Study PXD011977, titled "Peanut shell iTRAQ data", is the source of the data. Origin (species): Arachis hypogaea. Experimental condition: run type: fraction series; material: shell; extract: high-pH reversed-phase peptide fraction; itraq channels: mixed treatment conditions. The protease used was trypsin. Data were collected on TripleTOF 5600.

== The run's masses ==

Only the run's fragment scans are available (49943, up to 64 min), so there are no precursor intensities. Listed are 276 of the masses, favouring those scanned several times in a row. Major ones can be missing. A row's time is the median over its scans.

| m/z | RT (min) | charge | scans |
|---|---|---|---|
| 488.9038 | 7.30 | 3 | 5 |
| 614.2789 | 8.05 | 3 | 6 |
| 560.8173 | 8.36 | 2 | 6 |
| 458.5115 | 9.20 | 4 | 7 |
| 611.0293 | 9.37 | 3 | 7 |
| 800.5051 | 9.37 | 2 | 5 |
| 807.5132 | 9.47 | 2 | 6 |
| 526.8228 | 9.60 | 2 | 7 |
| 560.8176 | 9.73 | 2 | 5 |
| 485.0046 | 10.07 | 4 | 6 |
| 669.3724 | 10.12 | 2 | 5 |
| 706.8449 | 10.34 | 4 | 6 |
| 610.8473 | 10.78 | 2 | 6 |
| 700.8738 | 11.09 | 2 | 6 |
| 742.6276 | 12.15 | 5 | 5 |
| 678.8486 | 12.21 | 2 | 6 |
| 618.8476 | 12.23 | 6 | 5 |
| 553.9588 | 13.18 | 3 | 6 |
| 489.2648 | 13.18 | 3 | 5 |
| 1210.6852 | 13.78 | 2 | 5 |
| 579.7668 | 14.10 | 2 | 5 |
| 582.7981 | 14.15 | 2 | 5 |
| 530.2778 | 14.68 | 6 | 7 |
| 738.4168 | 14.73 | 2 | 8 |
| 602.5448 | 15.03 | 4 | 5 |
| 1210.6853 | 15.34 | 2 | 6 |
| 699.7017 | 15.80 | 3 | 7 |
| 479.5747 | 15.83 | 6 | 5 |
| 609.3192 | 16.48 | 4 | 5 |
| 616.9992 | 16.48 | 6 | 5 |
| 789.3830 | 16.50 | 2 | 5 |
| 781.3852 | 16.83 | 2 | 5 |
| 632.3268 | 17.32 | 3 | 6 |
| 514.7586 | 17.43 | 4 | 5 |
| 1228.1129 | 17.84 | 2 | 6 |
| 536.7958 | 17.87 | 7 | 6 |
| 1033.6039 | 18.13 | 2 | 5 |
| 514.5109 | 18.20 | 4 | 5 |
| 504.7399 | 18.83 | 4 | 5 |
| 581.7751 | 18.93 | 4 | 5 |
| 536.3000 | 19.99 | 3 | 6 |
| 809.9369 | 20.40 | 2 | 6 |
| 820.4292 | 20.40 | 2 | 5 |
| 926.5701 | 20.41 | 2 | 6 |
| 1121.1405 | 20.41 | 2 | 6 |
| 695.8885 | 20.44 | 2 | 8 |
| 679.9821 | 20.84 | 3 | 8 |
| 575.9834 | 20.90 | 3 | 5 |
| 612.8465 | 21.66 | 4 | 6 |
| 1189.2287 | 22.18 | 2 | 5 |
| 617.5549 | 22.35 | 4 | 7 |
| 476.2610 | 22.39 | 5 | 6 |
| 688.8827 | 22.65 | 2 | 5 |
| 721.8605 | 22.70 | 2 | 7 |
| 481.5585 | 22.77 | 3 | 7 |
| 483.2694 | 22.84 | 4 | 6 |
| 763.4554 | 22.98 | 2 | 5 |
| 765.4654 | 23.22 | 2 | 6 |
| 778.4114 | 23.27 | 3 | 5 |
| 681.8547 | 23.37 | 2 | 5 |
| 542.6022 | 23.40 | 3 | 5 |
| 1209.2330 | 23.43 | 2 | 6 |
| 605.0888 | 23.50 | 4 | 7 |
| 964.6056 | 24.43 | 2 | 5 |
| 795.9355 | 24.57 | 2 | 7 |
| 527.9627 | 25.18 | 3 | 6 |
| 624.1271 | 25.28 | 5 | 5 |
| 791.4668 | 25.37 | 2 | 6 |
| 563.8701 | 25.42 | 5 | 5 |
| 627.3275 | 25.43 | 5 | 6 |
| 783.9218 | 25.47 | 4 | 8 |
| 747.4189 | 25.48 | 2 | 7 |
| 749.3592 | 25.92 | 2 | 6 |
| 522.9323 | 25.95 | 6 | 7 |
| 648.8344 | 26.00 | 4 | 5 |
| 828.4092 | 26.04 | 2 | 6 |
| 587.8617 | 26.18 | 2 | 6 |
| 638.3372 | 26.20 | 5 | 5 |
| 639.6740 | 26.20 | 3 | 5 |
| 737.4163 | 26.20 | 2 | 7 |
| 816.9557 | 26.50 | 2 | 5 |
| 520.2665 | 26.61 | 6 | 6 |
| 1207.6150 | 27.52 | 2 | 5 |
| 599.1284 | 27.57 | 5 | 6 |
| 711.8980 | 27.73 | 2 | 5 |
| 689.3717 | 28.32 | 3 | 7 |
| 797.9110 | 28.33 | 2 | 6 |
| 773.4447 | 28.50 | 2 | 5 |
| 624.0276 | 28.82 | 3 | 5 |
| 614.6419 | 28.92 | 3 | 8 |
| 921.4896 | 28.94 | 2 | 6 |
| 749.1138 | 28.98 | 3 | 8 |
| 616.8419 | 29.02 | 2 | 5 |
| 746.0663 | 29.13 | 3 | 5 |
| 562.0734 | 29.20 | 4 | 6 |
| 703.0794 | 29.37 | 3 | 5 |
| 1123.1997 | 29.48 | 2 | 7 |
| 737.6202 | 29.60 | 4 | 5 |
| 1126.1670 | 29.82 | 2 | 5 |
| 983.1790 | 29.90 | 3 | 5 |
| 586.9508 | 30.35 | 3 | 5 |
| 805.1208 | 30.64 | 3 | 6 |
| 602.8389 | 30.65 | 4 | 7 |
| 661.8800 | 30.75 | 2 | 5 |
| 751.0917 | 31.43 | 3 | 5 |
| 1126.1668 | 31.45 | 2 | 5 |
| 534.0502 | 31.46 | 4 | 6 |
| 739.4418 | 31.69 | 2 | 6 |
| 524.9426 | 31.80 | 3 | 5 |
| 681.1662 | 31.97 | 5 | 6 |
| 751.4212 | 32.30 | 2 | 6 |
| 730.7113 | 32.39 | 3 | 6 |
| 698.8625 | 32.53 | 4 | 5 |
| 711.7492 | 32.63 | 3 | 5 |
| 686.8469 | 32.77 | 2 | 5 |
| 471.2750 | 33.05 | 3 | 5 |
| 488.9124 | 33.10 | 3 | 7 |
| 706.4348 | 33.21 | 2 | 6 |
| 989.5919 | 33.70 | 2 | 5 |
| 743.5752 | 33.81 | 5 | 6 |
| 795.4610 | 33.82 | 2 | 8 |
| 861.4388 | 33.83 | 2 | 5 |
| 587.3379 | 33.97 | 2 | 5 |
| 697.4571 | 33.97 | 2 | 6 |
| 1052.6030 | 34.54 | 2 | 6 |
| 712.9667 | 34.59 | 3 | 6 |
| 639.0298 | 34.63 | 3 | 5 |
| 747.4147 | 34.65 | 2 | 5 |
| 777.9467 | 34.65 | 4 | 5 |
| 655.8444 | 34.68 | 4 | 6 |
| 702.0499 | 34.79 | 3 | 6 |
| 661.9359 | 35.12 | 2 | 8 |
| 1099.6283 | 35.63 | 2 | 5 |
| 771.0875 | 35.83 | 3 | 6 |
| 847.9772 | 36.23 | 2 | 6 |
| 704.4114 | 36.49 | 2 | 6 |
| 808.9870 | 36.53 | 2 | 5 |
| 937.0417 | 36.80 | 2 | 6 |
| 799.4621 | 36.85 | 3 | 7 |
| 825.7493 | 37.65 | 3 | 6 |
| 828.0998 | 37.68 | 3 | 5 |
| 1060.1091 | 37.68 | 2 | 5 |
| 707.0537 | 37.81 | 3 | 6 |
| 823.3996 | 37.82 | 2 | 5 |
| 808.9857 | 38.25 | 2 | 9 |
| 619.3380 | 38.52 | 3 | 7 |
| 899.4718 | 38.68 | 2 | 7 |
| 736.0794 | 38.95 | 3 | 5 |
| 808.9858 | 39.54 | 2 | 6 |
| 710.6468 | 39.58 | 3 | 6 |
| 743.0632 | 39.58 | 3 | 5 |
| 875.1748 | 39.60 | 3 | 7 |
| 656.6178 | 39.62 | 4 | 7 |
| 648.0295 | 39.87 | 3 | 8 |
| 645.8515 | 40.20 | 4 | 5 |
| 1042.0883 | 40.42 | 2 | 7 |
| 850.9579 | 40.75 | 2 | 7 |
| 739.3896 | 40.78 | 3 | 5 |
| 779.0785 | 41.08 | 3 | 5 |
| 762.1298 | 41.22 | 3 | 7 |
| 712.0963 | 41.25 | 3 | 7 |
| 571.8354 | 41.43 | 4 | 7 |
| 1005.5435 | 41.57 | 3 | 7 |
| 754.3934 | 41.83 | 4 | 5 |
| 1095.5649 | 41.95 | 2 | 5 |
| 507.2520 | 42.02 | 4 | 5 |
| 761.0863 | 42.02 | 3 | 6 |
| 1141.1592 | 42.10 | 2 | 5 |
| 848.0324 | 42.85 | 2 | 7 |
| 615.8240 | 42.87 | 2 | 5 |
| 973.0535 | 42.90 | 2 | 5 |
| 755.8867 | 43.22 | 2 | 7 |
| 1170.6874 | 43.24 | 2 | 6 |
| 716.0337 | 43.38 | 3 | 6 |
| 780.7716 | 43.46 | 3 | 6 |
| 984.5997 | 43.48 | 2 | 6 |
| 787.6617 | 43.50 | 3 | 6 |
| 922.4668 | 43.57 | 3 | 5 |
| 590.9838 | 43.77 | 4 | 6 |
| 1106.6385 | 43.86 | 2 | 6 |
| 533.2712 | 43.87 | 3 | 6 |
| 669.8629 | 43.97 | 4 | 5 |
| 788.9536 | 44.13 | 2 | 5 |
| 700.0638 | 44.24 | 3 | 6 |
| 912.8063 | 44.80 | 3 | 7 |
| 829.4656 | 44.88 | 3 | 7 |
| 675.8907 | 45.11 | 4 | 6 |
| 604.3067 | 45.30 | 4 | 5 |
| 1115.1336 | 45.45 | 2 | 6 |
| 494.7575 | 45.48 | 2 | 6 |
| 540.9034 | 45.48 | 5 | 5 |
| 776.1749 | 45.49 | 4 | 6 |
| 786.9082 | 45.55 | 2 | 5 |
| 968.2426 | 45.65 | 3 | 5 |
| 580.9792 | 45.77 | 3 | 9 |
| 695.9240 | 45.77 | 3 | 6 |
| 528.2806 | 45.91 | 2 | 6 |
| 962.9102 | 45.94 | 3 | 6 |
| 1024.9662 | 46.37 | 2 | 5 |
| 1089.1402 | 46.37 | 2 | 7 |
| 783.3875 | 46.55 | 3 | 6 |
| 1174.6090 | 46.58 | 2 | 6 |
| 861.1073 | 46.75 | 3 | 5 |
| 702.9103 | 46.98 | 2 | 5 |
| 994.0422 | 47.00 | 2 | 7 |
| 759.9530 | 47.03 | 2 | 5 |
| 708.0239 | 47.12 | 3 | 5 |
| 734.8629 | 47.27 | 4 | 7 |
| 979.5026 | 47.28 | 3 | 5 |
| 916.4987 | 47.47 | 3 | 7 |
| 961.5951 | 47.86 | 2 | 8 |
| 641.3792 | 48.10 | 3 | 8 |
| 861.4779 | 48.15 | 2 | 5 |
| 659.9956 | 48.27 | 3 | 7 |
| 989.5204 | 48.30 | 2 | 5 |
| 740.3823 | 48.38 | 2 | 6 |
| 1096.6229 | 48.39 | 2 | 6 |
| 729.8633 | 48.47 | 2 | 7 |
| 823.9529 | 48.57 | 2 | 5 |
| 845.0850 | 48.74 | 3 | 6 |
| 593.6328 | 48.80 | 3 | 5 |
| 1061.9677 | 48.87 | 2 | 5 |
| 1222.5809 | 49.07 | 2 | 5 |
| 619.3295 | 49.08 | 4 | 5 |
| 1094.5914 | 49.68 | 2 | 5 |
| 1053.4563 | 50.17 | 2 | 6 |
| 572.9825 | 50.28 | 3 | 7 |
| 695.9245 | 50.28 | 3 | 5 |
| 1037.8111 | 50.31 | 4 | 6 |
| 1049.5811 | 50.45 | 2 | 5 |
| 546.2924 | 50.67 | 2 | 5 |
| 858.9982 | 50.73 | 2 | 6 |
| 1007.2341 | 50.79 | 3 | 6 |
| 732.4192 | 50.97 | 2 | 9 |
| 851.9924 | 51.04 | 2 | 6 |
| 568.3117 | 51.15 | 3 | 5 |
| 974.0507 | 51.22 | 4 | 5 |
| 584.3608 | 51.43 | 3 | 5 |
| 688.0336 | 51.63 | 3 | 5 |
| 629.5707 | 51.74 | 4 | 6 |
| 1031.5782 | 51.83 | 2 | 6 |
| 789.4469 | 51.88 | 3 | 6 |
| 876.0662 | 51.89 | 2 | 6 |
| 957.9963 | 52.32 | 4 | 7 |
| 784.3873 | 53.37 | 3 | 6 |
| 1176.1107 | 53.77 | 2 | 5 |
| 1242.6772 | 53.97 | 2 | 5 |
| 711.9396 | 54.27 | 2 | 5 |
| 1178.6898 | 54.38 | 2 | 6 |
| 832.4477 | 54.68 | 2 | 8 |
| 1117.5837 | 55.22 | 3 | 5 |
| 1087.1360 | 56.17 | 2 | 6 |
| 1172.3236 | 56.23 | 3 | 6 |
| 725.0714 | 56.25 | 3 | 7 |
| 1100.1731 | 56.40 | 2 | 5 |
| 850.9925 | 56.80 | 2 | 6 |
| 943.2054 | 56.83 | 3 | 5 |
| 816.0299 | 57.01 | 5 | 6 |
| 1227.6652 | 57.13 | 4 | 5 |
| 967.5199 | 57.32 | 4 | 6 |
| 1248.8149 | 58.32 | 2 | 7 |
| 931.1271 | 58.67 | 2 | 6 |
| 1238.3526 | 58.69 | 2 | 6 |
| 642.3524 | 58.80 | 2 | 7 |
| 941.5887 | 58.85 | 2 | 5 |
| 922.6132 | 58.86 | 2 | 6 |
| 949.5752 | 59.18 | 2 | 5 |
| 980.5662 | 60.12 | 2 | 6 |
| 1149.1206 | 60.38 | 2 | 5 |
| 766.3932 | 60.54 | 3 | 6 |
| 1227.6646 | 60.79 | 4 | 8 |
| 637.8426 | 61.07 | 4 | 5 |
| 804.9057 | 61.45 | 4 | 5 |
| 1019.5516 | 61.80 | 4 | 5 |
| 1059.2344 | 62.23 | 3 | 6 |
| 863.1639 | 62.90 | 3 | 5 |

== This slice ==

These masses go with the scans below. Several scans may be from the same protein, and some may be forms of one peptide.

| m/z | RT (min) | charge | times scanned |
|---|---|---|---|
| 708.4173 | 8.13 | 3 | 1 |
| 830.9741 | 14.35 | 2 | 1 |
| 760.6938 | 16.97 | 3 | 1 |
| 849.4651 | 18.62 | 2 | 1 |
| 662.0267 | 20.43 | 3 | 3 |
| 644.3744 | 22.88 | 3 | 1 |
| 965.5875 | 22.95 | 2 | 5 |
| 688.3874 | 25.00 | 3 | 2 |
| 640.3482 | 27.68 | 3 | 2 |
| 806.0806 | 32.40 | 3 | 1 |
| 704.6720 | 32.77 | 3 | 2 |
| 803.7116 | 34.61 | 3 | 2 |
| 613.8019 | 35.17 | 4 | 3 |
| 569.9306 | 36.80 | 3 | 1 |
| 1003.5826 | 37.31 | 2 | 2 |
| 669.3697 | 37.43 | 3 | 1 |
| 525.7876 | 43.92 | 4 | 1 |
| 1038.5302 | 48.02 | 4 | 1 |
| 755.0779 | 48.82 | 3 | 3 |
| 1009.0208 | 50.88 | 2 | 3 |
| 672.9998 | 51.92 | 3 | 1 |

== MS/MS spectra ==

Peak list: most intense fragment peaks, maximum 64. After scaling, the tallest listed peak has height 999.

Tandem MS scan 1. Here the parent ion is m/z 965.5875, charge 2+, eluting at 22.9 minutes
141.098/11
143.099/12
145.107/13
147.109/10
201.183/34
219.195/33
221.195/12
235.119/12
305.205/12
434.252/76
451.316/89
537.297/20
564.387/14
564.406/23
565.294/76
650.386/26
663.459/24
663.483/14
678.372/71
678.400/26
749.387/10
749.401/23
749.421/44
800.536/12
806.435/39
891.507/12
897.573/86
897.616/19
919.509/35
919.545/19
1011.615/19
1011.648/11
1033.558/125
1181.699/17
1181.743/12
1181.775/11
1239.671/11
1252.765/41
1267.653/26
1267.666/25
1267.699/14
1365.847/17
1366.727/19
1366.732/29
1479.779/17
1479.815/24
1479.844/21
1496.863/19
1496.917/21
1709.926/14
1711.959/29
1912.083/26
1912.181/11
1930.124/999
Matched peaks:
- y1+, 451.316
- y2+, 564.406
- y3+, 663.459
- y4+, 800.536
- y5+, 897.573
- y6+, 1011.615
- y8+, 1181.743
- y9+, 1252.765
- y10+, 1365.847
- y11+, 1496.917
- b1+, 434.252
- b2+, 565.294
- b3+, 678.372
- b4+, 749.421
- b5+, 806.435
- b6+, 919.509
- b7+, 1033.558
- b9+, 1267.666
- b10+, 1366.732
- b11+, 1479.844
- a2+, 537.297
- a3+, 650.386
- a9+, 1239.671
- prec+, 1930.124
Proposed sequence: (+304.21)-EMIAGLNPHVIK(+304.21)
Assignment confidence: almost certain
Close rivals: nothing close

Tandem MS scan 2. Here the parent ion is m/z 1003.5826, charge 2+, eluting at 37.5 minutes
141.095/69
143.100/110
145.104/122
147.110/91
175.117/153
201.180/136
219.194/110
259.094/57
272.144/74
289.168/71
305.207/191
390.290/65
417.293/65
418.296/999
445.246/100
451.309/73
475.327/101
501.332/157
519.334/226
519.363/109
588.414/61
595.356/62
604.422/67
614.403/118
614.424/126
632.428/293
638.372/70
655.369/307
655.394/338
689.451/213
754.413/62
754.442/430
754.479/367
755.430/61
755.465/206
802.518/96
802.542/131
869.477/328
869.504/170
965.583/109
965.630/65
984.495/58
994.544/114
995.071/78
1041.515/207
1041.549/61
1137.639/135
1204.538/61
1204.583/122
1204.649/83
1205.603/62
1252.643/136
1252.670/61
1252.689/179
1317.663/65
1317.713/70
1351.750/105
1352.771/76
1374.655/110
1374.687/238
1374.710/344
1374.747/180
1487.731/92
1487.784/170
Matched peaks:
- y1+, 175.117
- y4+, 445.246
- y6+, 655.394
- y7+, 754.442
- y8+, 869.477
- y9+, 984.495
- y10+, 1041.549
- y11+, 1204.583
- y12+, 1317.663
- y13+, 1374.710
- y14+, 1487.784
- b1+, 418.296
- b2+, 519.334
- b3+, 632.428
- b4+, 689.451
- b5+, 802.542
- b6+, 965.583
- b8+, 1137.639
- b9+, 1252.670
- b10+, 1351.750
- y6-NH3+, 638.372
- b2-H2O+, 501.332
- b3-H2O+, 614.424
- a3+, 604.422
- prec-H2O++, 994.544
- prec-NH3++, 995.071
Proposed sequence: (+304.21)-ITIGLYGDDVPIGVNR
Assignment confidence: almost certain
Close rivals: nothing close

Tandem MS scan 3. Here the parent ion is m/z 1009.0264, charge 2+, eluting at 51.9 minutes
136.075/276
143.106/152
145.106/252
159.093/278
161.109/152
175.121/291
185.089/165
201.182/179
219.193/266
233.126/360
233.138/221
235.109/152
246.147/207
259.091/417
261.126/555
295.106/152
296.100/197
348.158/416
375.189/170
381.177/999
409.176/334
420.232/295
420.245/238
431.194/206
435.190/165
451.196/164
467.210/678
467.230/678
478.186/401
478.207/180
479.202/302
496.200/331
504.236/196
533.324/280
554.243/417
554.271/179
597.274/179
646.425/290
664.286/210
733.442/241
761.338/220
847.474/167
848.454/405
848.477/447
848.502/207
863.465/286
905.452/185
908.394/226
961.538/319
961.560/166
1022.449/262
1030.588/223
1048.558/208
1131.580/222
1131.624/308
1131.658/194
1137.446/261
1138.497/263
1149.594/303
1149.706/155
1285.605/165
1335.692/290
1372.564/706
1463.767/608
Matched peaks:
- y4+, 467.210
- y5+, 554.243
- b1+, 420.245
- b2+, 533.324
- b4+, 733.442
- b5+, 848.477
- b6+, 961.560
- b9+, 1335.692
- b10+, 1463.767
- y6-H2O+, 664.286
- b7-H2O+, 1030.588
- b8-H2O+, 1131.624
- int. SPY, 348.158
- int. SPYS, 435.190
- immonium Y, 136.075
- immonium W, 159.093
Proposed sequence: (+304.21)-DLLSDISTWQSPYST
Assignment confidence: almost certain
Close rivals: nothing close

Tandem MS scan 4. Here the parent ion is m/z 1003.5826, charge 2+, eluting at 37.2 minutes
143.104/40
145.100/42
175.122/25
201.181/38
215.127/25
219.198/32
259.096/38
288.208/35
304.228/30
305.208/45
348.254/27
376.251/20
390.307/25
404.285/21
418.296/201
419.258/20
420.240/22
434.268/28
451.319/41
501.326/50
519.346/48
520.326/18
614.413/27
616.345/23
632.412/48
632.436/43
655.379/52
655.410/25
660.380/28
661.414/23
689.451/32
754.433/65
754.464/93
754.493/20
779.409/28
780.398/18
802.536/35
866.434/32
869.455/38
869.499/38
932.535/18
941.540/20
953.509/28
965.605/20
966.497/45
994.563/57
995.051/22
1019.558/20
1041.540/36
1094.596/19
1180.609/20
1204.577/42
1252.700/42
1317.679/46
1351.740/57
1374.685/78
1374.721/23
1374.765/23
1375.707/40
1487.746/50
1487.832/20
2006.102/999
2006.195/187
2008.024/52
The same precursor as scan 2 and at about the same time. Recurring here: that scan's b6+, b10+, y1+, y6+, y10+, y11+, y12+ and y13+.
Matched peaks:
- y1+, 175.122
- y6+, 655.379
- y7+, 754.464
- y8+, 869.499
- y10+, 1041.540
- y11+, 1204.577
- y12+, 1317.679
- y13+, 1374.685
- b1+, 418.296
- b2+, 519.346
- b3+, 632.436
- b4+, 689.451
- b5+, 802.536
- b6+, 965.605
- b10+, 1351.740
- y9-H2O+, 966.497
- b2-H2O+, 501.326
- b3-H2O+, 614.413
- a1+, 390.307
- prec-H2O++, 994.563
- prec-NH3++, 995.051
Proposed sequence: (+304.21)-ITIGLYGDDVPIGVNR
Assignment confidence: almost certain
Close rivals: nothing close

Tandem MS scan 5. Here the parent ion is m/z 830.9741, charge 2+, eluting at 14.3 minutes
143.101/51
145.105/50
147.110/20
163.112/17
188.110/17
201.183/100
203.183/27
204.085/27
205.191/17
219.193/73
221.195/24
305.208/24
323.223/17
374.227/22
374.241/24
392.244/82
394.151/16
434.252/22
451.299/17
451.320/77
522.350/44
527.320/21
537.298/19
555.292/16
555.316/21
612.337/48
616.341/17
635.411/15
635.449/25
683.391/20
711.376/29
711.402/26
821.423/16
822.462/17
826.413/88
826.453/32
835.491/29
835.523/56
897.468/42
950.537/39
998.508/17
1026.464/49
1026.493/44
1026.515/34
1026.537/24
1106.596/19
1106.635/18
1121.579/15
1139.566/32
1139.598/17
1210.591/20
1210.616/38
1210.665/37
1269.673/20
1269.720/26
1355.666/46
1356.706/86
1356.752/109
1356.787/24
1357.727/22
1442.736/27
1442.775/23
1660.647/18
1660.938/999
Matched peaks:
- y1+, 451.320
- y2+, 522.350
- y3+, 635.449
- y5+, 835.523
- y6+, 950.537
- y8+, 1106.635
- y9+, 1269.720
- b1+, 392.244
- b2+, 555.316
- b3+, 612.337
- b4+, 711.402
- b5+, 826.413
- b6+, 897.468
- b7+, 1026.515
- b8+, 1139.598
- b9+, 1210.616
- b2-H2O+, 537.298
- b8-H2O+, 1121.579
- a2+, 527.320
- prec-NH3++, 822.462
- prec+, 1660.938
Proposed sequence: (+304.21)-SYGVDAEIAK(+304.21)
Assignment confidence: almost certain
Close rivals: nothing close

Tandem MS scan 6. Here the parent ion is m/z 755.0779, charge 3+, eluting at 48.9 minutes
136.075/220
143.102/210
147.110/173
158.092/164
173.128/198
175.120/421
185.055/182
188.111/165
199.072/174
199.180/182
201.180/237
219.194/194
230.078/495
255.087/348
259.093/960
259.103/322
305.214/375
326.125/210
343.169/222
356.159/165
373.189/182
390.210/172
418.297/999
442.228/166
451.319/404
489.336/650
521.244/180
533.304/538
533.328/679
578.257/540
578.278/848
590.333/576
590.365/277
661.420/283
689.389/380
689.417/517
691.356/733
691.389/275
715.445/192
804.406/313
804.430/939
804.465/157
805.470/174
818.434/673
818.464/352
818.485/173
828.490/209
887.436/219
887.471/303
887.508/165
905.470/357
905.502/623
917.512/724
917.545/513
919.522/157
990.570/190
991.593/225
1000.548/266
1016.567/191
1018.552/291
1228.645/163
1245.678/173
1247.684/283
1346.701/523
Matched peaks: no assignments
Proposed sequence: unidentified

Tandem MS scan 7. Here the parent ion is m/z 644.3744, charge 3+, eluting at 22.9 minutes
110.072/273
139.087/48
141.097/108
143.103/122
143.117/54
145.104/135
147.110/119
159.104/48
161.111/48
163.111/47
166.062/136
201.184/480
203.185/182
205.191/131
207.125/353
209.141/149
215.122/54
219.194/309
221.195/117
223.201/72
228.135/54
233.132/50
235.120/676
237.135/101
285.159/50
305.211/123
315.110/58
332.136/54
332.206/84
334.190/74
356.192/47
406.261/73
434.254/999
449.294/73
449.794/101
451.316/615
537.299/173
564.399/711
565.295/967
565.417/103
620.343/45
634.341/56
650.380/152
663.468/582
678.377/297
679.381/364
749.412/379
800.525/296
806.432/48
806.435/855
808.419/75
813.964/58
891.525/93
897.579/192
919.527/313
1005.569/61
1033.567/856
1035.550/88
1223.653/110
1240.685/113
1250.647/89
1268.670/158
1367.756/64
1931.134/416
Matched peaks:
- y1+, 451.316
- y2+, 564.399
- y3+, 663.468
- y4+, 800.525
- y5+, 897.579
- y5++, 449.294
- b1+, 434.254
- b2+, 565.295
- b3+, 678.377
- b4+, 749.412
- b5+, 806.435
- b6+, 919.527
- b7+, 1033.567
- b9++, 634.341
- b9-NH3+, 1250.647
- a1+, 406.261
- a2+, 537.299
- a3+, 650.380
- a6+, 891.525
- a7+, 1005.569
- int. PH-CO, 207.125
- int. HV-CO, 209.141
- int. LN, 228.135
- int. PH, 235.120
- int. HV, 237.135
- int. AGLN, 356.192
- immonium H, 110.072
- tag ion, 305.211
- y5++ M+1, 449.794
- b3+ M+1, 679.381
Proposed sequence: (+304.21)-EMIAGLNPHVIK(+304.21) selected as M+1
Assignment confidence: highly likely
Close rivals: nothing close

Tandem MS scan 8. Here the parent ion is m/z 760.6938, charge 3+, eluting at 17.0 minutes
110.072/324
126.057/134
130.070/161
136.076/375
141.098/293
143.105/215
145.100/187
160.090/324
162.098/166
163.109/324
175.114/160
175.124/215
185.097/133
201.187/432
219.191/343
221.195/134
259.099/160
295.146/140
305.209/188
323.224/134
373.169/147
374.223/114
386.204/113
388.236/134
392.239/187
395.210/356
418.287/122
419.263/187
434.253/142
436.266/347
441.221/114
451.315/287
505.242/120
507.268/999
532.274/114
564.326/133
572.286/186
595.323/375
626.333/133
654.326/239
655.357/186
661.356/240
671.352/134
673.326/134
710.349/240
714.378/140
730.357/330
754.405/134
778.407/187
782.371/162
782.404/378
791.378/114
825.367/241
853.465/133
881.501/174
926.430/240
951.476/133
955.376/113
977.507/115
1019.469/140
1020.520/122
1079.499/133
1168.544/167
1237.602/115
Matched peaks:
- y3+, 395.210
- y5+, 595.323
- y6+, 710.349
- y7+, 825.367
- y8+, 926.430
- y10+, 1168.544
- b1+, 392.239
- b2+, 507.268
- b4+, 782.404
- b6-NH3+, 951.476
- a4+, 754.405
- immonium Y, 136.076
Proposed sequence: (+304.21)-SDFQVSGSNQTDDSLGYR
Assignment confidence: almost certain
Close rivals: nothing close

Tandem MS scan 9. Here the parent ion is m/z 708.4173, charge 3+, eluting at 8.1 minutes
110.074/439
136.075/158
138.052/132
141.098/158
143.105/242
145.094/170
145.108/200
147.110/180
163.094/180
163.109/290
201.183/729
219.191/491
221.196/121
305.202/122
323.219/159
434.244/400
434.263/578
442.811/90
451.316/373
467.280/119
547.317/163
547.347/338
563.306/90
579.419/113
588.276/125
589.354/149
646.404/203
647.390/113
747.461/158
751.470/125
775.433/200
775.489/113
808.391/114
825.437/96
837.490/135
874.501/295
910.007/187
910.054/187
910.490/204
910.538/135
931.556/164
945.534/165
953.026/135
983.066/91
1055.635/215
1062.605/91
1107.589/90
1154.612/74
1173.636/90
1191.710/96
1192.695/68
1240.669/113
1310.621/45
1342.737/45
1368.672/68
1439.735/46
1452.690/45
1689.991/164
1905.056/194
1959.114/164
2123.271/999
Matched peaks:
- y1+, 451.316
- y10+, 1689.991
- b1+, 434.263
- b2+, 547.347
- b3+, 646.404
- b6+, 931.556
- b8++, 563.306
- b9+, 1240.669
- b8-H2O+, 1107.589
- prec+, 2123.271
- immonium H, 110.074
Proposed sequence: (+304.21)-ELVEVGHGDK(+304.21)K(+304.21)
Assignment confidence: almost certain
Close rivals: nothing close

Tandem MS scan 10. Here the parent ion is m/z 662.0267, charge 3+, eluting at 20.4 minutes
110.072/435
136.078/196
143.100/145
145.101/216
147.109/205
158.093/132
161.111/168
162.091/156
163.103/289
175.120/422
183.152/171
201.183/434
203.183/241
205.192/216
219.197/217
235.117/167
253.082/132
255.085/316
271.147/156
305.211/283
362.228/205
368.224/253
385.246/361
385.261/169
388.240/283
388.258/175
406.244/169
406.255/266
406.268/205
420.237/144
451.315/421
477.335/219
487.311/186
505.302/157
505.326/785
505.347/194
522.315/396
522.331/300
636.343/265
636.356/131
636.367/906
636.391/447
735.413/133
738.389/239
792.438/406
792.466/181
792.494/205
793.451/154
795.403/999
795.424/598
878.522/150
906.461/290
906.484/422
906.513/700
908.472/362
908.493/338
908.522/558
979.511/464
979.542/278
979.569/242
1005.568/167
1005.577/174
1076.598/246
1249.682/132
Matched peaks:
- y1+, 175.120
- y3+, 385.261
- y4+, 522.315
- y6+, 738.389
- y7+, 795.403
- y8+, 908.493
- y9+, 979.542
- y12+, 1249.682
- b1+, 406.255
- b2+, 505.326
- b3+, 636.367
- b5+, 792.466
- b6+, 906.513
- b7+, 1005.568
- b8+, 1076.598
- y1-NH3+, 158.093
- y3-NH3+, 368.224
- b2-H2O+, 487.311
- a2+, 477.335
- immonium H, 110.072
- tag ion, 305.211
Proposed sequence: (+304.21)-TVMVGNVALGSEHPIR
Assignment confidence: almost certain
Close rivals: nothing close

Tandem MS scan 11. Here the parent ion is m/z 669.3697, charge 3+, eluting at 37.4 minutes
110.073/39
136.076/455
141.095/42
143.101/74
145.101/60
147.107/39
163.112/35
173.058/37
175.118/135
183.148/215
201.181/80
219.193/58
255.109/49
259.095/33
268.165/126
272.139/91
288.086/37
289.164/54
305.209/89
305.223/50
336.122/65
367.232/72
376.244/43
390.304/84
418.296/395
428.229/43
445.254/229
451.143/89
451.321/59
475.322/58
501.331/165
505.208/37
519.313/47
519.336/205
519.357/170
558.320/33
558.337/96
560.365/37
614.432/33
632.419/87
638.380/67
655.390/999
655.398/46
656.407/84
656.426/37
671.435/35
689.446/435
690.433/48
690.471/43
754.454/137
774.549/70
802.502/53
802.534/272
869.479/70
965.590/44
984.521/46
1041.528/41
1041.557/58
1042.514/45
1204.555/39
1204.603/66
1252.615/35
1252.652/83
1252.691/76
The same neutral mass as scan 2, at another charge and at about the same time. Recurring here: scan 2's b9+, y1+, y4+, y6+, y7+, y8+, y10+ and y11+.
Matched peaks:
- y1+, 175.118
- y2+, 289.164
- y4+, 445.254
- y5+, 558.337
- y6+, 655.390
- y7+, 754.454
- y8+, 869.479
- y9+, 984.521
- y10+, 1041.528
- y11+, 1204.603
- b1+, 418.296
- b2+, 519.336
- b3+, 632.419
- b4+, 689.446
- b5+, 802.534
- b6+, 965.590
- b9+, 1252.691
- y2-NH3+, 272.139
- y4-NH3+, 428.229
- b2-H2O+, 501.331
- b4-H2O+, 671.435
- a1+, 390.304
- int. PIG, 268.165
- int. VPIG, 367.232
- int. YGDD, 451.143
- immonium Y, 136.076
- tag ion, 305.209
Proposed sequence: (+304.21)-ITIGLYGDDVPIGVNR
Assignment confidence: almost certain
Close rivals: nothing close

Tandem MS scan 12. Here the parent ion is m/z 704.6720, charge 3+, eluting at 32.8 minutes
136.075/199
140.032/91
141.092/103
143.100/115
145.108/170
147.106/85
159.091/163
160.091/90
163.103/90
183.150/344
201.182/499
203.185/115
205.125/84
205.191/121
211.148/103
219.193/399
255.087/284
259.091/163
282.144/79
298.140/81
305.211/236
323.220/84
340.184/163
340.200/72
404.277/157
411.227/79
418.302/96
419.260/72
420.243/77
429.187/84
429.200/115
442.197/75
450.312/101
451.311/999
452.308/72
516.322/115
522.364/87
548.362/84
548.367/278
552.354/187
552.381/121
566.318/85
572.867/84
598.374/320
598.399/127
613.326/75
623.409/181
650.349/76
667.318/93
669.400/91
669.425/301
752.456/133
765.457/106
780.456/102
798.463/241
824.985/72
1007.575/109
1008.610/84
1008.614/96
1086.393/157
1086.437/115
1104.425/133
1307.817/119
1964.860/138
Matched peaks:
- y1+, 451.311
- y3+, 669.425
- y4+, 798.463
- y6+, 1008.610
- b11+, 1104.425
- y4-H2O+, 780.456
- b11-H2O+, 1086.393
- int. APIE, 411.227
- immonium W, 159.091
- tag ion, 305.211
Proposed sequence: GDGDNWTADTAPIEAFK(+304.21)
Assignment confidence: more likely than not
Close rivals: nothing close

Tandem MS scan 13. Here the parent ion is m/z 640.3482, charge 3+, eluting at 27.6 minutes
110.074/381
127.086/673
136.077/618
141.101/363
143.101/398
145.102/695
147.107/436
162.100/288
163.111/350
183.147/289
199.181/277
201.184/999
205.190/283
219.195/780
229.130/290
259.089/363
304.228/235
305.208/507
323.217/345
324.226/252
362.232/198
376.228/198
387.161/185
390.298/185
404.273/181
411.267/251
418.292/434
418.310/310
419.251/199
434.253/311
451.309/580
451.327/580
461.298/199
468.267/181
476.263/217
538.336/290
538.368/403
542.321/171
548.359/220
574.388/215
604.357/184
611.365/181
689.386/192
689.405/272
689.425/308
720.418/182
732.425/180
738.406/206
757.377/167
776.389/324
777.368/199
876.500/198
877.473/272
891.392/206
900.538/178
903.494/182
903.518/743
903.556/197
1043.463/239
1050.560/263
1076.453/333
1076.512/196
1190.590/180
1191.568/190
Matched peaks: no assignments
Proposed sequence: no peptide assigned

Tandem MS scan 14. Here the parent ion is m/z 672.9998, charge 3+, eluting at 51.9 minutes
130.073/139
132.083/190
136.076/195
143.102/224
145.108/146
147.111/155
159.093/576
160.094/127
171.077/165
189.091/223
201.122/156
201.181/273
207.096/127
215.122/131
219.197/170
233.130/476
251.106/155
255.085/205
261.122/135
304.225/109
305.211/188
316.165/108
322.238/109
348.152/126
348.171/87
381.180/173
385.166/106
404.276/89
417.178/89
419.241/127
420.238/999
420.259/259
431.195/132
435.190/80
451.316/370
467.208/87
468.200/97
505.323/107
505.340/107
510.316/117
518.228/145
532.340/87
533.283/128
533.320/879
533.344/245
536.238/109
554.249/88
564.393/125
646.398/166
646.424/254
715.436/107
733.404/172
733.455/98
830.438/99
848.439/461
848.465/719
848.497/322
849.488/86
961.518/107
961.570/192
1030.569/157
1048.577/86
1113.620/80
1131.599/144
Same neutral mass as scan 3, at another charge and at about the same time. The peaks in common include scan 3's b1+, b2+, b5+, b6+, y4+ and y5+.
Matched peaks:
- y2+, 207.096
- y4+, 467.208
- y5+, 554.249
- b1+, 420.238
- b2+, 533.320
- b3+, 646.398
- b5+, 848.465
- b6+, 961.570
- b7+, 1048.577
- y2-H2O+, 189.091
- y5-H2O+, 536.238
- b4-H2O+, 715.436
- b5-H2O+, 830.438
- b7-H2O+, 1030.569
- b8-H2O+, 1131.599
- a2+, 505.323
- int. SPY, 348.152
- immonium Y, 136.076
- immonium W, 159.093
- tag ion, 305.211
Proposed sequence: (+304.21)-DLLSDISTWQSPYST
Assignment confidence: almost certain
Close rivals: nothing close

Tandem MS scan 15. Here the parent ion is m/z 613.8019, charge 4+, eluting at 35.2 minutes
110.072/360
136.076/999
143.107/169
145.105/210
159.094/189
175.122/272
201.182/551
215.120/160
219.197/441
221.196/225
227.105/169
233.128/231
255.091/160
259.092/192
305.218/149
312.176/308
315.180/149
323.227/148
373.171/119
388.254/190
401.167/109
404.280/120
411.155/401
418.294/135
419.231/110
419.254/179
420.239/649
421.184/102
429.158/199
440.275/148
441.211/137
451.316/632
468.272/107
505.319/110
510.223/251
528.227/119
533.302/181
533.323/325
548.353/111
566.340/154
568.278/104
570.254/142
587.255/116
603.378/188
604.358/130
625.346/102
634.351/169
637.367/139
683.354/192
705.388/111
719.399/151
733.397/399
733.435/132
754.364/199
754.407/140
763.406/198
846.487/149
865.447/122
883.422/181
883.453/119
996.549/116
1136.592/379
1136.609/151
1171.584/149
Matched peaks:
- y1+, 175.122
- y2+, 312.176
- y4+, 570.254
- y5+, 683.354
- y7+, 883.422
- b1+, 420.239
- b2+, 533.323
- b3+, 604.358
- b4+, 733.397
- b5+, 846.487
- a2+, 505.319
- immonium H, 110.072
- immonium Y, 136.076
Proposed sequence: (+304.21)-DIAELYGSESSLEAIEEHR
Assignment confidence: almost certain
Close rivals: nothing close

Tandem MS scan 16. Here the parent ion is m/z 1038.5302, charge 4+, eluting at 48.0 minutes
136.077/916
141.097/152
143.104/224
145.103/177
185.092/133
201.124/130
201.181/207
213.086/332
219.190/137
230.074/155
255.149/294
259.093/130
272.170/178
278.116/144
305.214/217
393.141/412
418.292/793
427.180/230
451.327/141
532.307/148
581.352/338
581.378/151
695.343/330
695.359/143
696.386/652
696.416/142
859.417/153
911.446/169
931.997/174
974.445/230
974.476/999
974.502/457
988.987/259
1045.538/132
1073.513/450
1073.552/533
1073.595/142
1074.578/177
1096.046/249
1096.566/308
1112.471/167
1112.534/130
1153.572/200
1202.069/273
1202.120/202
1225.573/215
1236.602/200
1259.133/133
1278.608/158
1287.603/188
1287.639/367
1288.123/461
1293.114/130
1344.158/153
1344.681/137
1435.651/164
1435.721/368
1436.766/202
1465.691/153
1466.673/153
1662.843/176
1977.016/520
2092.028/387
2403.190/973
Matched peaks:
- y2+, 272.170
- b1+, 418.292
- b2+, 581.352
- b3+, 696.386
- b5+, 974.476
- b6+, 1073.552
- b7+, 1236.602
- b9+, 1465.691
- b20++, 1287.639
- y2-NH3+, 255.149
- b20-H2O++, 1278.608
- int. YND, 393.141
- immonium Y, 136.077
- tag ion, 305.214
Proposed sequence: (+304.21)-IYDYDVYNDLGNPDSNARLARPVLGGNTTFPYPR selected as M+3
Assignment confidence: about even
Close rivals: (+304.21)-IYDYDVYNDLGN(+0.98)PDSNARLARPVLGGNTTFPYPR selected as M+2, less likely; (+304.21)-IYDYDVYNDLGNPDSN(+0.98)ARLARPVLGGNTTFPYPR selected as M+2, less likely; (+304.21)-IYDYDVYN(+0.98)DLGNPDSNARLARPVLGGNTTFPYPR selected as M+2, less likely
Deamidation and a 13C precursor both add about 1 Da.

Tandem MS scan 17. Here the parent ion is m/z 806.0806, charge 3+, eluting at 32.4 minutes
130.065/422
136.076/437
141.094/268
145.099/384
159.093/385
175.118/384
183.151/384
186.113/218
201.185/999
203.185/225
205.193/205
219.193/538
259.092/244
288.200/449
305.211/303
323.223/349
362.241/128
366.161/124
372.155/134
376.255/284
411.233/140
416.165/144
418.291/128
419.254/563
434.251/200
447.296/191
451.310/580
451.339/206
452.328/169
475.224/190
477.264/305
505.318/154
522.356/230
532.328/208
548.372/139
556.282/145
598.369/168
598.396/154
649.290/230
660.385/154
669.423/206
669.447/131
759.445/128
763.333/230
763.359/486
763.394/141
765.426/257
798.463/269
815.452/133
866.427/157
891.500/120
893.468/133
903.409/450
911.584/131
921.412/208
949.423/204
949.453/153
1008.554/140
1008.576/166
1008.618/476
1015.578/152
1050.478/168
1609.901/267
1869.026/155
Matched peaks:
- y1+, 451.310
- y2+, 598.396
- y3+, 669.423
- y4+, 798.463
- y6+, 1008.618
- b1+, 362.241
- b2+, 477.264
- b5+, 763.359
- b6+, 949.423
- b7+, 1050.478
- immonium W, 159.093
- tag ion, 305.211
Proposed sequence: (+304.21)-GDGDNWTADTAPIEAFK(+304.21)
Assignment confidence: almost certain
Close rivals: nothing close

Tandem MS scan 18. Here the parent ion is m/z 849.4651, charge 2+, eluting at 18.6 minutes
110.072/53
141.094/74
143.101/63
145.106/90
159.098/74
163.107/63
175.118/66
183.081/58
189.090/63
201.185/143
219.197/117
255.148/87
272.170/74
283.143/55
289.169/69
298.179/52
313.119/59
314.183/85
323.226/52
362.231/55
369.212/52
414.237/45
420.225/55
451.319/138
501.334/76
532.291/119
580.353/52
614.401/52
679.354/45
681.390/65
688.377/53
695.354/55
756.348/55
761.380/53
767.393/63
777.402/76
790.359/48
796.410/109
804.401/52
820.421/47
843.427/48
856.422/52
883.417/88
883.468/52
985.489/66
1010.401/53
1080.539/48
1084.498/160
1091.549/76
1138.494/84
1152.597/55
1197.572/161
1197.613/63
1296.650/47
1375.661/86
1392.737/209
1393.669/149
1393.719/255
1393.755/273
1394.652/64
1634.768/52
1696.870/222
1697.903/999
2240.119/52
Matched peaks:
- y1+, 175.118
- y2+, 272.170
- y4+, 532.291
- y5+, 695.354
- y6+, 796.410
- y7+, 883.417
- y10+, 1084.498
- y11+, 1197.572
- y12+, 1296.650
- b2+, 501.334
- y2-NH3+, 255.148
- prec+, 1697.903
Proposed sequence: (+304.21)-PVLGGSSTYPYPR
Assignment confidence: almost certain
Close rivals: nothing close

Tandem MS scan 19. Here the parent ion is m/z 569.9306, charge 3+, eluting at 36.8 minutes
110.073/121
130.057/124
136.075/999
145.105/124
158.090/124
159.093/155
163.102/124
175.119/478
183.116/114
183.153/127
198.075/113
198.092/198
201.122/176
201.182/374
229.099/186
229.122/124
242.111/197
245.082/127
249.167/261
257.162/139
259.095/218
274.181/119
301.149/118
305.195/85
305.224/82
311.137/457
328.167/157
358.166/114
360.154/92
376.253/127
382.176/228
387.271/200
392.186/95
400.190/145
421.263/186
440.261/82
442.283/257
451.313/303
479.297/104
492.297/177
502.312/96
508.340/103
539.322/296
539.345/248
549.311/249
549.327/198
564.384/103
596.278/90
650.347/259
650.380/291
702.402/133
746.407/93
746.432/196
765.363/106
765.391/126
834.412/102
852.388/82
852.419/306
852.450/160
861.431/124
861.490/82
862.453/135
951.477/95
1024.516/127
Matched peaks:
- y1+, 175.119
- y3+, 421.263
- y4+, 492.297
- y5+, 549.311
- y7+, 765.391
- y8+, 852.419
- y9+, 951.477
- b2+, 242.111
- b4+, 400.190
- y1-NH3+, 158.090
- y2-NH3+, 257.162
- y8-H2O+, 834.412
- b3-H2O+, 311.137
- b4-H2O+, 382.176
- a3+, 301.149
Proposed sequence: (+42.01)-AQSAIDEVSDTGAFVR
Assignment confidence: almost certain
Close rivals: nothing close

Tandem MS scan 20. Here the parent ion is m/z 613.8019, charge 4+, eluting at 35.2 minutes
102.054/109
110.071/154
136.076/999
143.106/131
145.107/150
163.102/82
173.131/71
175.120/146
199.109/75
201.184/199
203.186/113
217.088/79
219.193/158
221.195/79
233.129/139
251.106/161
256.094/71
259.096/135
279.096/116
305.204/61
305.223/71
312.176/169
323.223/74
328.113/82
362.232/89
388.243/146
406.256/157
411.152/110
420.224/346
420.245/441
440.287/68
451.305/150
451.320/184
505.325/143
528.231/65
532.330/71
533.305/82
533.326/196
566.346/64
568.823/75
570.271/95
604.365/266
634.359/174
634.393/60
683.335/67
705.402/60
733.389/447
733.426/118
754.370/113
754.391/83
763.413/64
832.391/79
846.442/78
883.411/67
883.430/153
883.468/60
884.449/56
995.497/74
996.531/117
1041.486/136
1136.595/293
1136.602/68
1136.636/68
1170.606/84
The same precursor as scan 15 and at about the same time. Recurring here: scan 15's b1+, b2+, b3+, b4+, y1+, y2+ and y7+.
Matched peaks:
- y1+, 175.120
- y2+, 312.176
- y4+, 570.271
- y5+, 683.335
- y6+, 754.391
- y7+, 883.430
- b1+, 420.245
- b2+, 533.326
- b3+, 604.365
- b4+, 733.389
- a2+, 505.325
- immonium E, 102.054
- immonium H, 110.071
- immonium Y, 136.076
Proposed sequence: (+304.21)-DIAELYGSESSLEAIEEHR
Assignment confidence: almost certain
Close rivals: nothing close

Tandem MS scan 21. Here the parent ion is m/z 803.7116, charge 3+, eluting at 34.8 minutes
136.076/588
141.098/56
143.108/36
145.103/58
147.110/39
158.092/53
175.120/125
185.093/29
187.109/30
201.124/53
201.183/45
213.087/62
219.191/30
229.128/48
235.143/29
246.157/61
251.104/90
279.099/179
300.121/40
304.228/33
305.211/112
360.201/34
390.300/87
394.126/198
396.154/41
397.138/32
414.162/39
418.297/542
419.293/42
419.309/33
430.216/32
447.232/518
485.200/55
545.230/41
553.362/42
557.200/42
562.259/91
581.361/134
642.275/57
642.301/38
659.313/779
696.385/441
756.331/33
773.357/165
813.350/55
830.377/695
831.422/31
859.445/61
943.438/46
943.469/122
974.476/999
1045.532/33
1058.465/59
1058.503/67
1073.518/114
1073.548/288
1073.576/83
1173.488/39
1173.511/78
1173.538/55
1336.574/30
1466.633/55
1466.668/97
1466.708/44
Matched peaks:
- y1+, 175.120
- y2+, 246.157
- y3+, 360.201
- y4+, 447.232
- y5+, 562.259
- y6+, 659.313
- y7+, 773.357
- y8+, 830.377
- y9+, 943.469
- y10+, 1058.503
- y11+, 1173.511
- y12+, 1336.574
- b1+, 418.297
- b2+, 581.361
- b3+, 696.385
- b4+, 859.445
- b5+, 974.476
- b6+, 1073.548
- b9+, 1466.668
- y1-NH3+, 158.092
- y2-NH3+, 229.128
- y5-NH3+, 545.230
- y6-NH3+, 642.275
- y7-NH3+, 756.331
- y8-NH3+, 813.350
- a1+, 390.300
- a2+, 553.362
- int. PD-CO, 185.093
- int. PD, 213.087
- int. YD-CO, 251.104
- int. YD, 279.099
- int. PDS, 300.121
- int. DYD, 394.126
- int. NPDS, 414.162
- int. PDSNA, 485.200
- immonium Y, 136.076
- tag ion, 305.211
Proposed sequence: (+304.21)-IYDYDVYN(+0.98)DLGNPDSNAR
Assignment confidence: almost certain
Close rivals: nothing close

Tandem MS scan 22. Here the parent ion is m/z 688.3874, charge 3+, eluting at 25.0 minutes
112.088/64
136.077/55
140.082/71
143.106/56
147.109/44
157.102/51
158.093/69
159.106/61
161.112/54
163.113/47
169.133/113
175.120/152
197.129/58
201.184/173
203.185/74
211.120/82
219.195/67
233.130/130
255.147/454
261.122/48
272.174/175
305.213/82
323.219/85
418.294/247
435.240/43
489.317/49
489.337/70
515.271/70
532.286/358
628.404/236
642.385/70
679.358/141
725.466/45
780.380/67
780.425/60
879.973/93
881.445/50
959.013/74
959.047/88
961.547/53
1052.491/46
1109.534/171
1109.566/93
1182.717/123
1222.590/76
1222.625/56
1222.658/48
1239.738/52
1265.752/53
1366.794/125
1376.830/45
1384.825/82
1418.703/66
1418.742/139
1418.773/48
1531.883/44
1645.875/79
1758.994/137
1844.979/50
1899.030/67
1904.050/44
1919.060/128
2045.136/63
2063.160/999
Matched peaks:
- y1+, 175.120
- y2+, 272.174
- y3+, 435.240
- y4+, 532.286
- y5+, 679.358
- y7+, 881.445
- y10+, 1109.534
- y11+, 1222.625
- y13+, 1418.742
- y15+, 1645.875
- b1+, 418.294
- b2+, 489.337
- b3++, 323.219
- b9+, 1182.717
- b10++, 642.385
- b11+, 1384.825
- b12+, 1531.883
- y1-NH3+, 158.093
- y2-NH3+, 255.147
- y4-NH3+, 515.271
- b3-NH3+, 628.404
- b4-NH3+, 725.466
- b10-H2O+, 1265.752
- b11-H2O+, 1366.794
- prec+, 2063.160
- int. PV-CO, 169.133
- int. PV, 197.129
- int. PY-CO, 233.130
- int. PY, 261.122
- immonium Y, 136.077
- tag ion, 305.213
Proposed sequence: (+304.21)-LARPVLGGNTTFPYPR
Assignment confidence: almost certain
Close rivals: nothing close

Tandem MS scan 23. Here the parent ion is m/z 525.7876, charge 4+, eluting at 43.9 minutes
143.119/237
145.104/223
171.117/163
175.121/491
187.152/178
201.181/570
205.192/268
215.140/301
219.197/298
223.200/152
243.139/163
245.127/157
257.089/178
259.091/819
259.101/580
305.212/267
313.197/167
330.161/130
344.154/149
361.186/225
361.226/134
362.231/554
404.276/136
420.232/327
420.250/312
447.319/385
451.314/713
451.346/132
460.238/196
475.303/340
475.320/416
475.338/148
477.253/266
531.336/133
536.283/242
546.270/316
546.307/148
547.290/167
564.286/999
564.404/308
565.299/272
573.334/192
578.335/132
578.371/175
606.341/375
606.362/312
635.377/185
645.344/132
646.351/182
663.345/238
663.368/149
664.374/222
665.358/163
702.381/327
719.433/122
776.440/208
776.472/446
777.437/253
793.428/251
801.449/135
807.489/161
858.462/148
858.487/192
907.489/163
Matched peaks:
- y1+, 451.314
- y2+, 564.404
- y4+, 807.489
- b1+, 420.232
- b2+, 477.253
- b3+, 564.286
- b4+, 663.368
- b5+, 776.440
- b6+, 907.489
- b3-H2O+, 546.270
- b4-H2O+, 645.344
- tag ion, 305.212
Proposed sequence: (+304.21)-DGSVLMSVSLDQLK(+304.21)
Assignment confidence: almost certain
Close rivals: nothing close

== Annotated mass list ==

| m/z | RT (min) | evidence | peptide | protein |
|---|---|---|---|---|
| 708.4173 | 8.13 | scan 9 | (+304.21)-ELVEVGHGDK(+304.21)K(+304.21) | Lipoxygenase (A0A444XH89) |
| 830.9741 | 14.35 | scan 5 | (+304.21)-SYGVDAEIAK(+304.21) | PPIase cyclophilin-type domain-containing protein (A0A445A1Y7) |
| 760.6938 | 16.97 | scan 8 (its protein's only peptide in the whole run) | (+304.21)-SDFQVSGSNQTDDSLGYR | DYW domain-containing protein (A0A445AAW1) (rests on one peptide) |
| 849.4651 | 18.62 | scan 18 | (+304.21)-PVLGGSSTYPYPR | a variant or close relative of Lipoxygenase (A0A444XH89) |
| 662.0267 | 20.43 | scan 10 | (+304.21)-TVMVGNVALGSEHPIR | 4-hydroxy-3-methylbut-2-en-1-yl diphosphate synthase (ferredoxin), chloroplastic (A0A445AAB1) |
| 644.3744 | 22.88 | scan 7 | (+304.21)-EMIAGLNPHVIK(+304.21) selected as M+1 | Lipoxygenase (A0A444XH89) |
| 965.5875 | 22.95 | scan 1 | (+304.21)-EMIAGLNPHVIK(+304.21) | Lipoxygenase (A0A444XH89) |
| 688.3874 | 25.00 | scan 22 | (+304.21)-LARPVLGGNTTFPYPR | Lipoxygenase (A0A444XH89) |
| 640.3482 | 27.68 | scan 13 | unassigned | - |
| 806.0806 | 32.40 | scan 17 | (+304.21)-GDGDNWTADTAPIEAFK(+304.21) | Lipoxygenase (A0A444XH89) |
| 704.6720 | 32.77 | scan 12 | GDGDNWTADTAPIEAFK(+304.21) (uncertain) | Lipoxygenase (A0A444XH89), if the peptide is right |
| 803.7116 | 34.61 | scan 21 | (+304.21)-IYDYDVYN(+0.98)DLGNPDSNAR | Lipoxygenase (A0A444XH89) |
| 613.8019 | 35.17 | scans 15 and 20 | (+304.21)-DIAELYGSESSLEAIEEHR | GS catalytic domain-containing protein (A0A445E722) |
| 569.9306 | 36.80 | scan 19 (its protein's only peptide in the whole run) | (+42.01)-AQSAIDEVSDTGAFVR | GST C-terminal domain-containing protein (A0A444ZJ26) (rests on one peptide) |
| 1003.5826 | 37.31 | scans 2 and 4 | (+304.21)-ITIGLYGDDVPIGVNR | PPIase cyclophilin-type domain-containing protein (A0A445A1Y7) |
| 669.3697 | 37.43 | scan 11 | (+304.21)-ITIGLYGDDVPIGVNR | PPIase cyclophilin-type domain-containing protein (A0A445A1Y7) |
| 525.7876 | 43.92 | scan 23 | (+304.21)-DGSVLMSVSLDQLK(+304.21) | 4-hydroxy-3-methylbut-2-en-1-yl diphosphate synthase (ferredoxin), chloroplastic (A0A445AAB1) |
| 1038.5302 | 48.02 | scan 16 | (+304.21)-IYDYDVYNDLGNPDSNARLARPVLGGNTTFPYPR selected as M+3 (uncertain) | Lipoxygenase (A0A444XH89), if the peptide is right |
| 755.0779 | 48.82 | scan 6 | unassigned | - |
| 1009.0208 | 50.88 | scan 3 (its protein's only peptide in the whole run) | (+304.21)-DLLSDISTWQSPYST | Mediator of RNA polymerase II transcription subunit 30 (A0A445CB27) (rests on one peptide) |
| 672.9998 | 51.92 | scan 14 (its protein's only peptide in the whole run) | (+304.21)-DLLSDISTWQSPYST | Mediator of RNA polymerase II transcription subunit 30 (A0A445CB27) (rests on one peptide) |

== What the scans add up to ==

- Scans 1, 7, 9, 17, 18, 21 and 22: 6 peptides of Lipoxygenase (Ahy_B09g095845, A0A444XH89) or of its close relatives. Scans 12 and 16 may belong here too.
- Scans 2, 4, 5 and 11: 2 peptides of PPIase cyclophilin-type domain-containing protein (Ahy_B03g065517, A0A445A1Y7). These scans cover residues 128-143 and 176-185 of its 335 residues.
- Scans 10 and 23: 2 peptides of 4-hydroxy-3-methylbut-2-en-1-yl diphosphate synthase (ferredoxin), chloroplastic (Ahy_B03g068506, A0A445AAB1). These scans cover residues 95-110 and 417-430 of its 746 residues.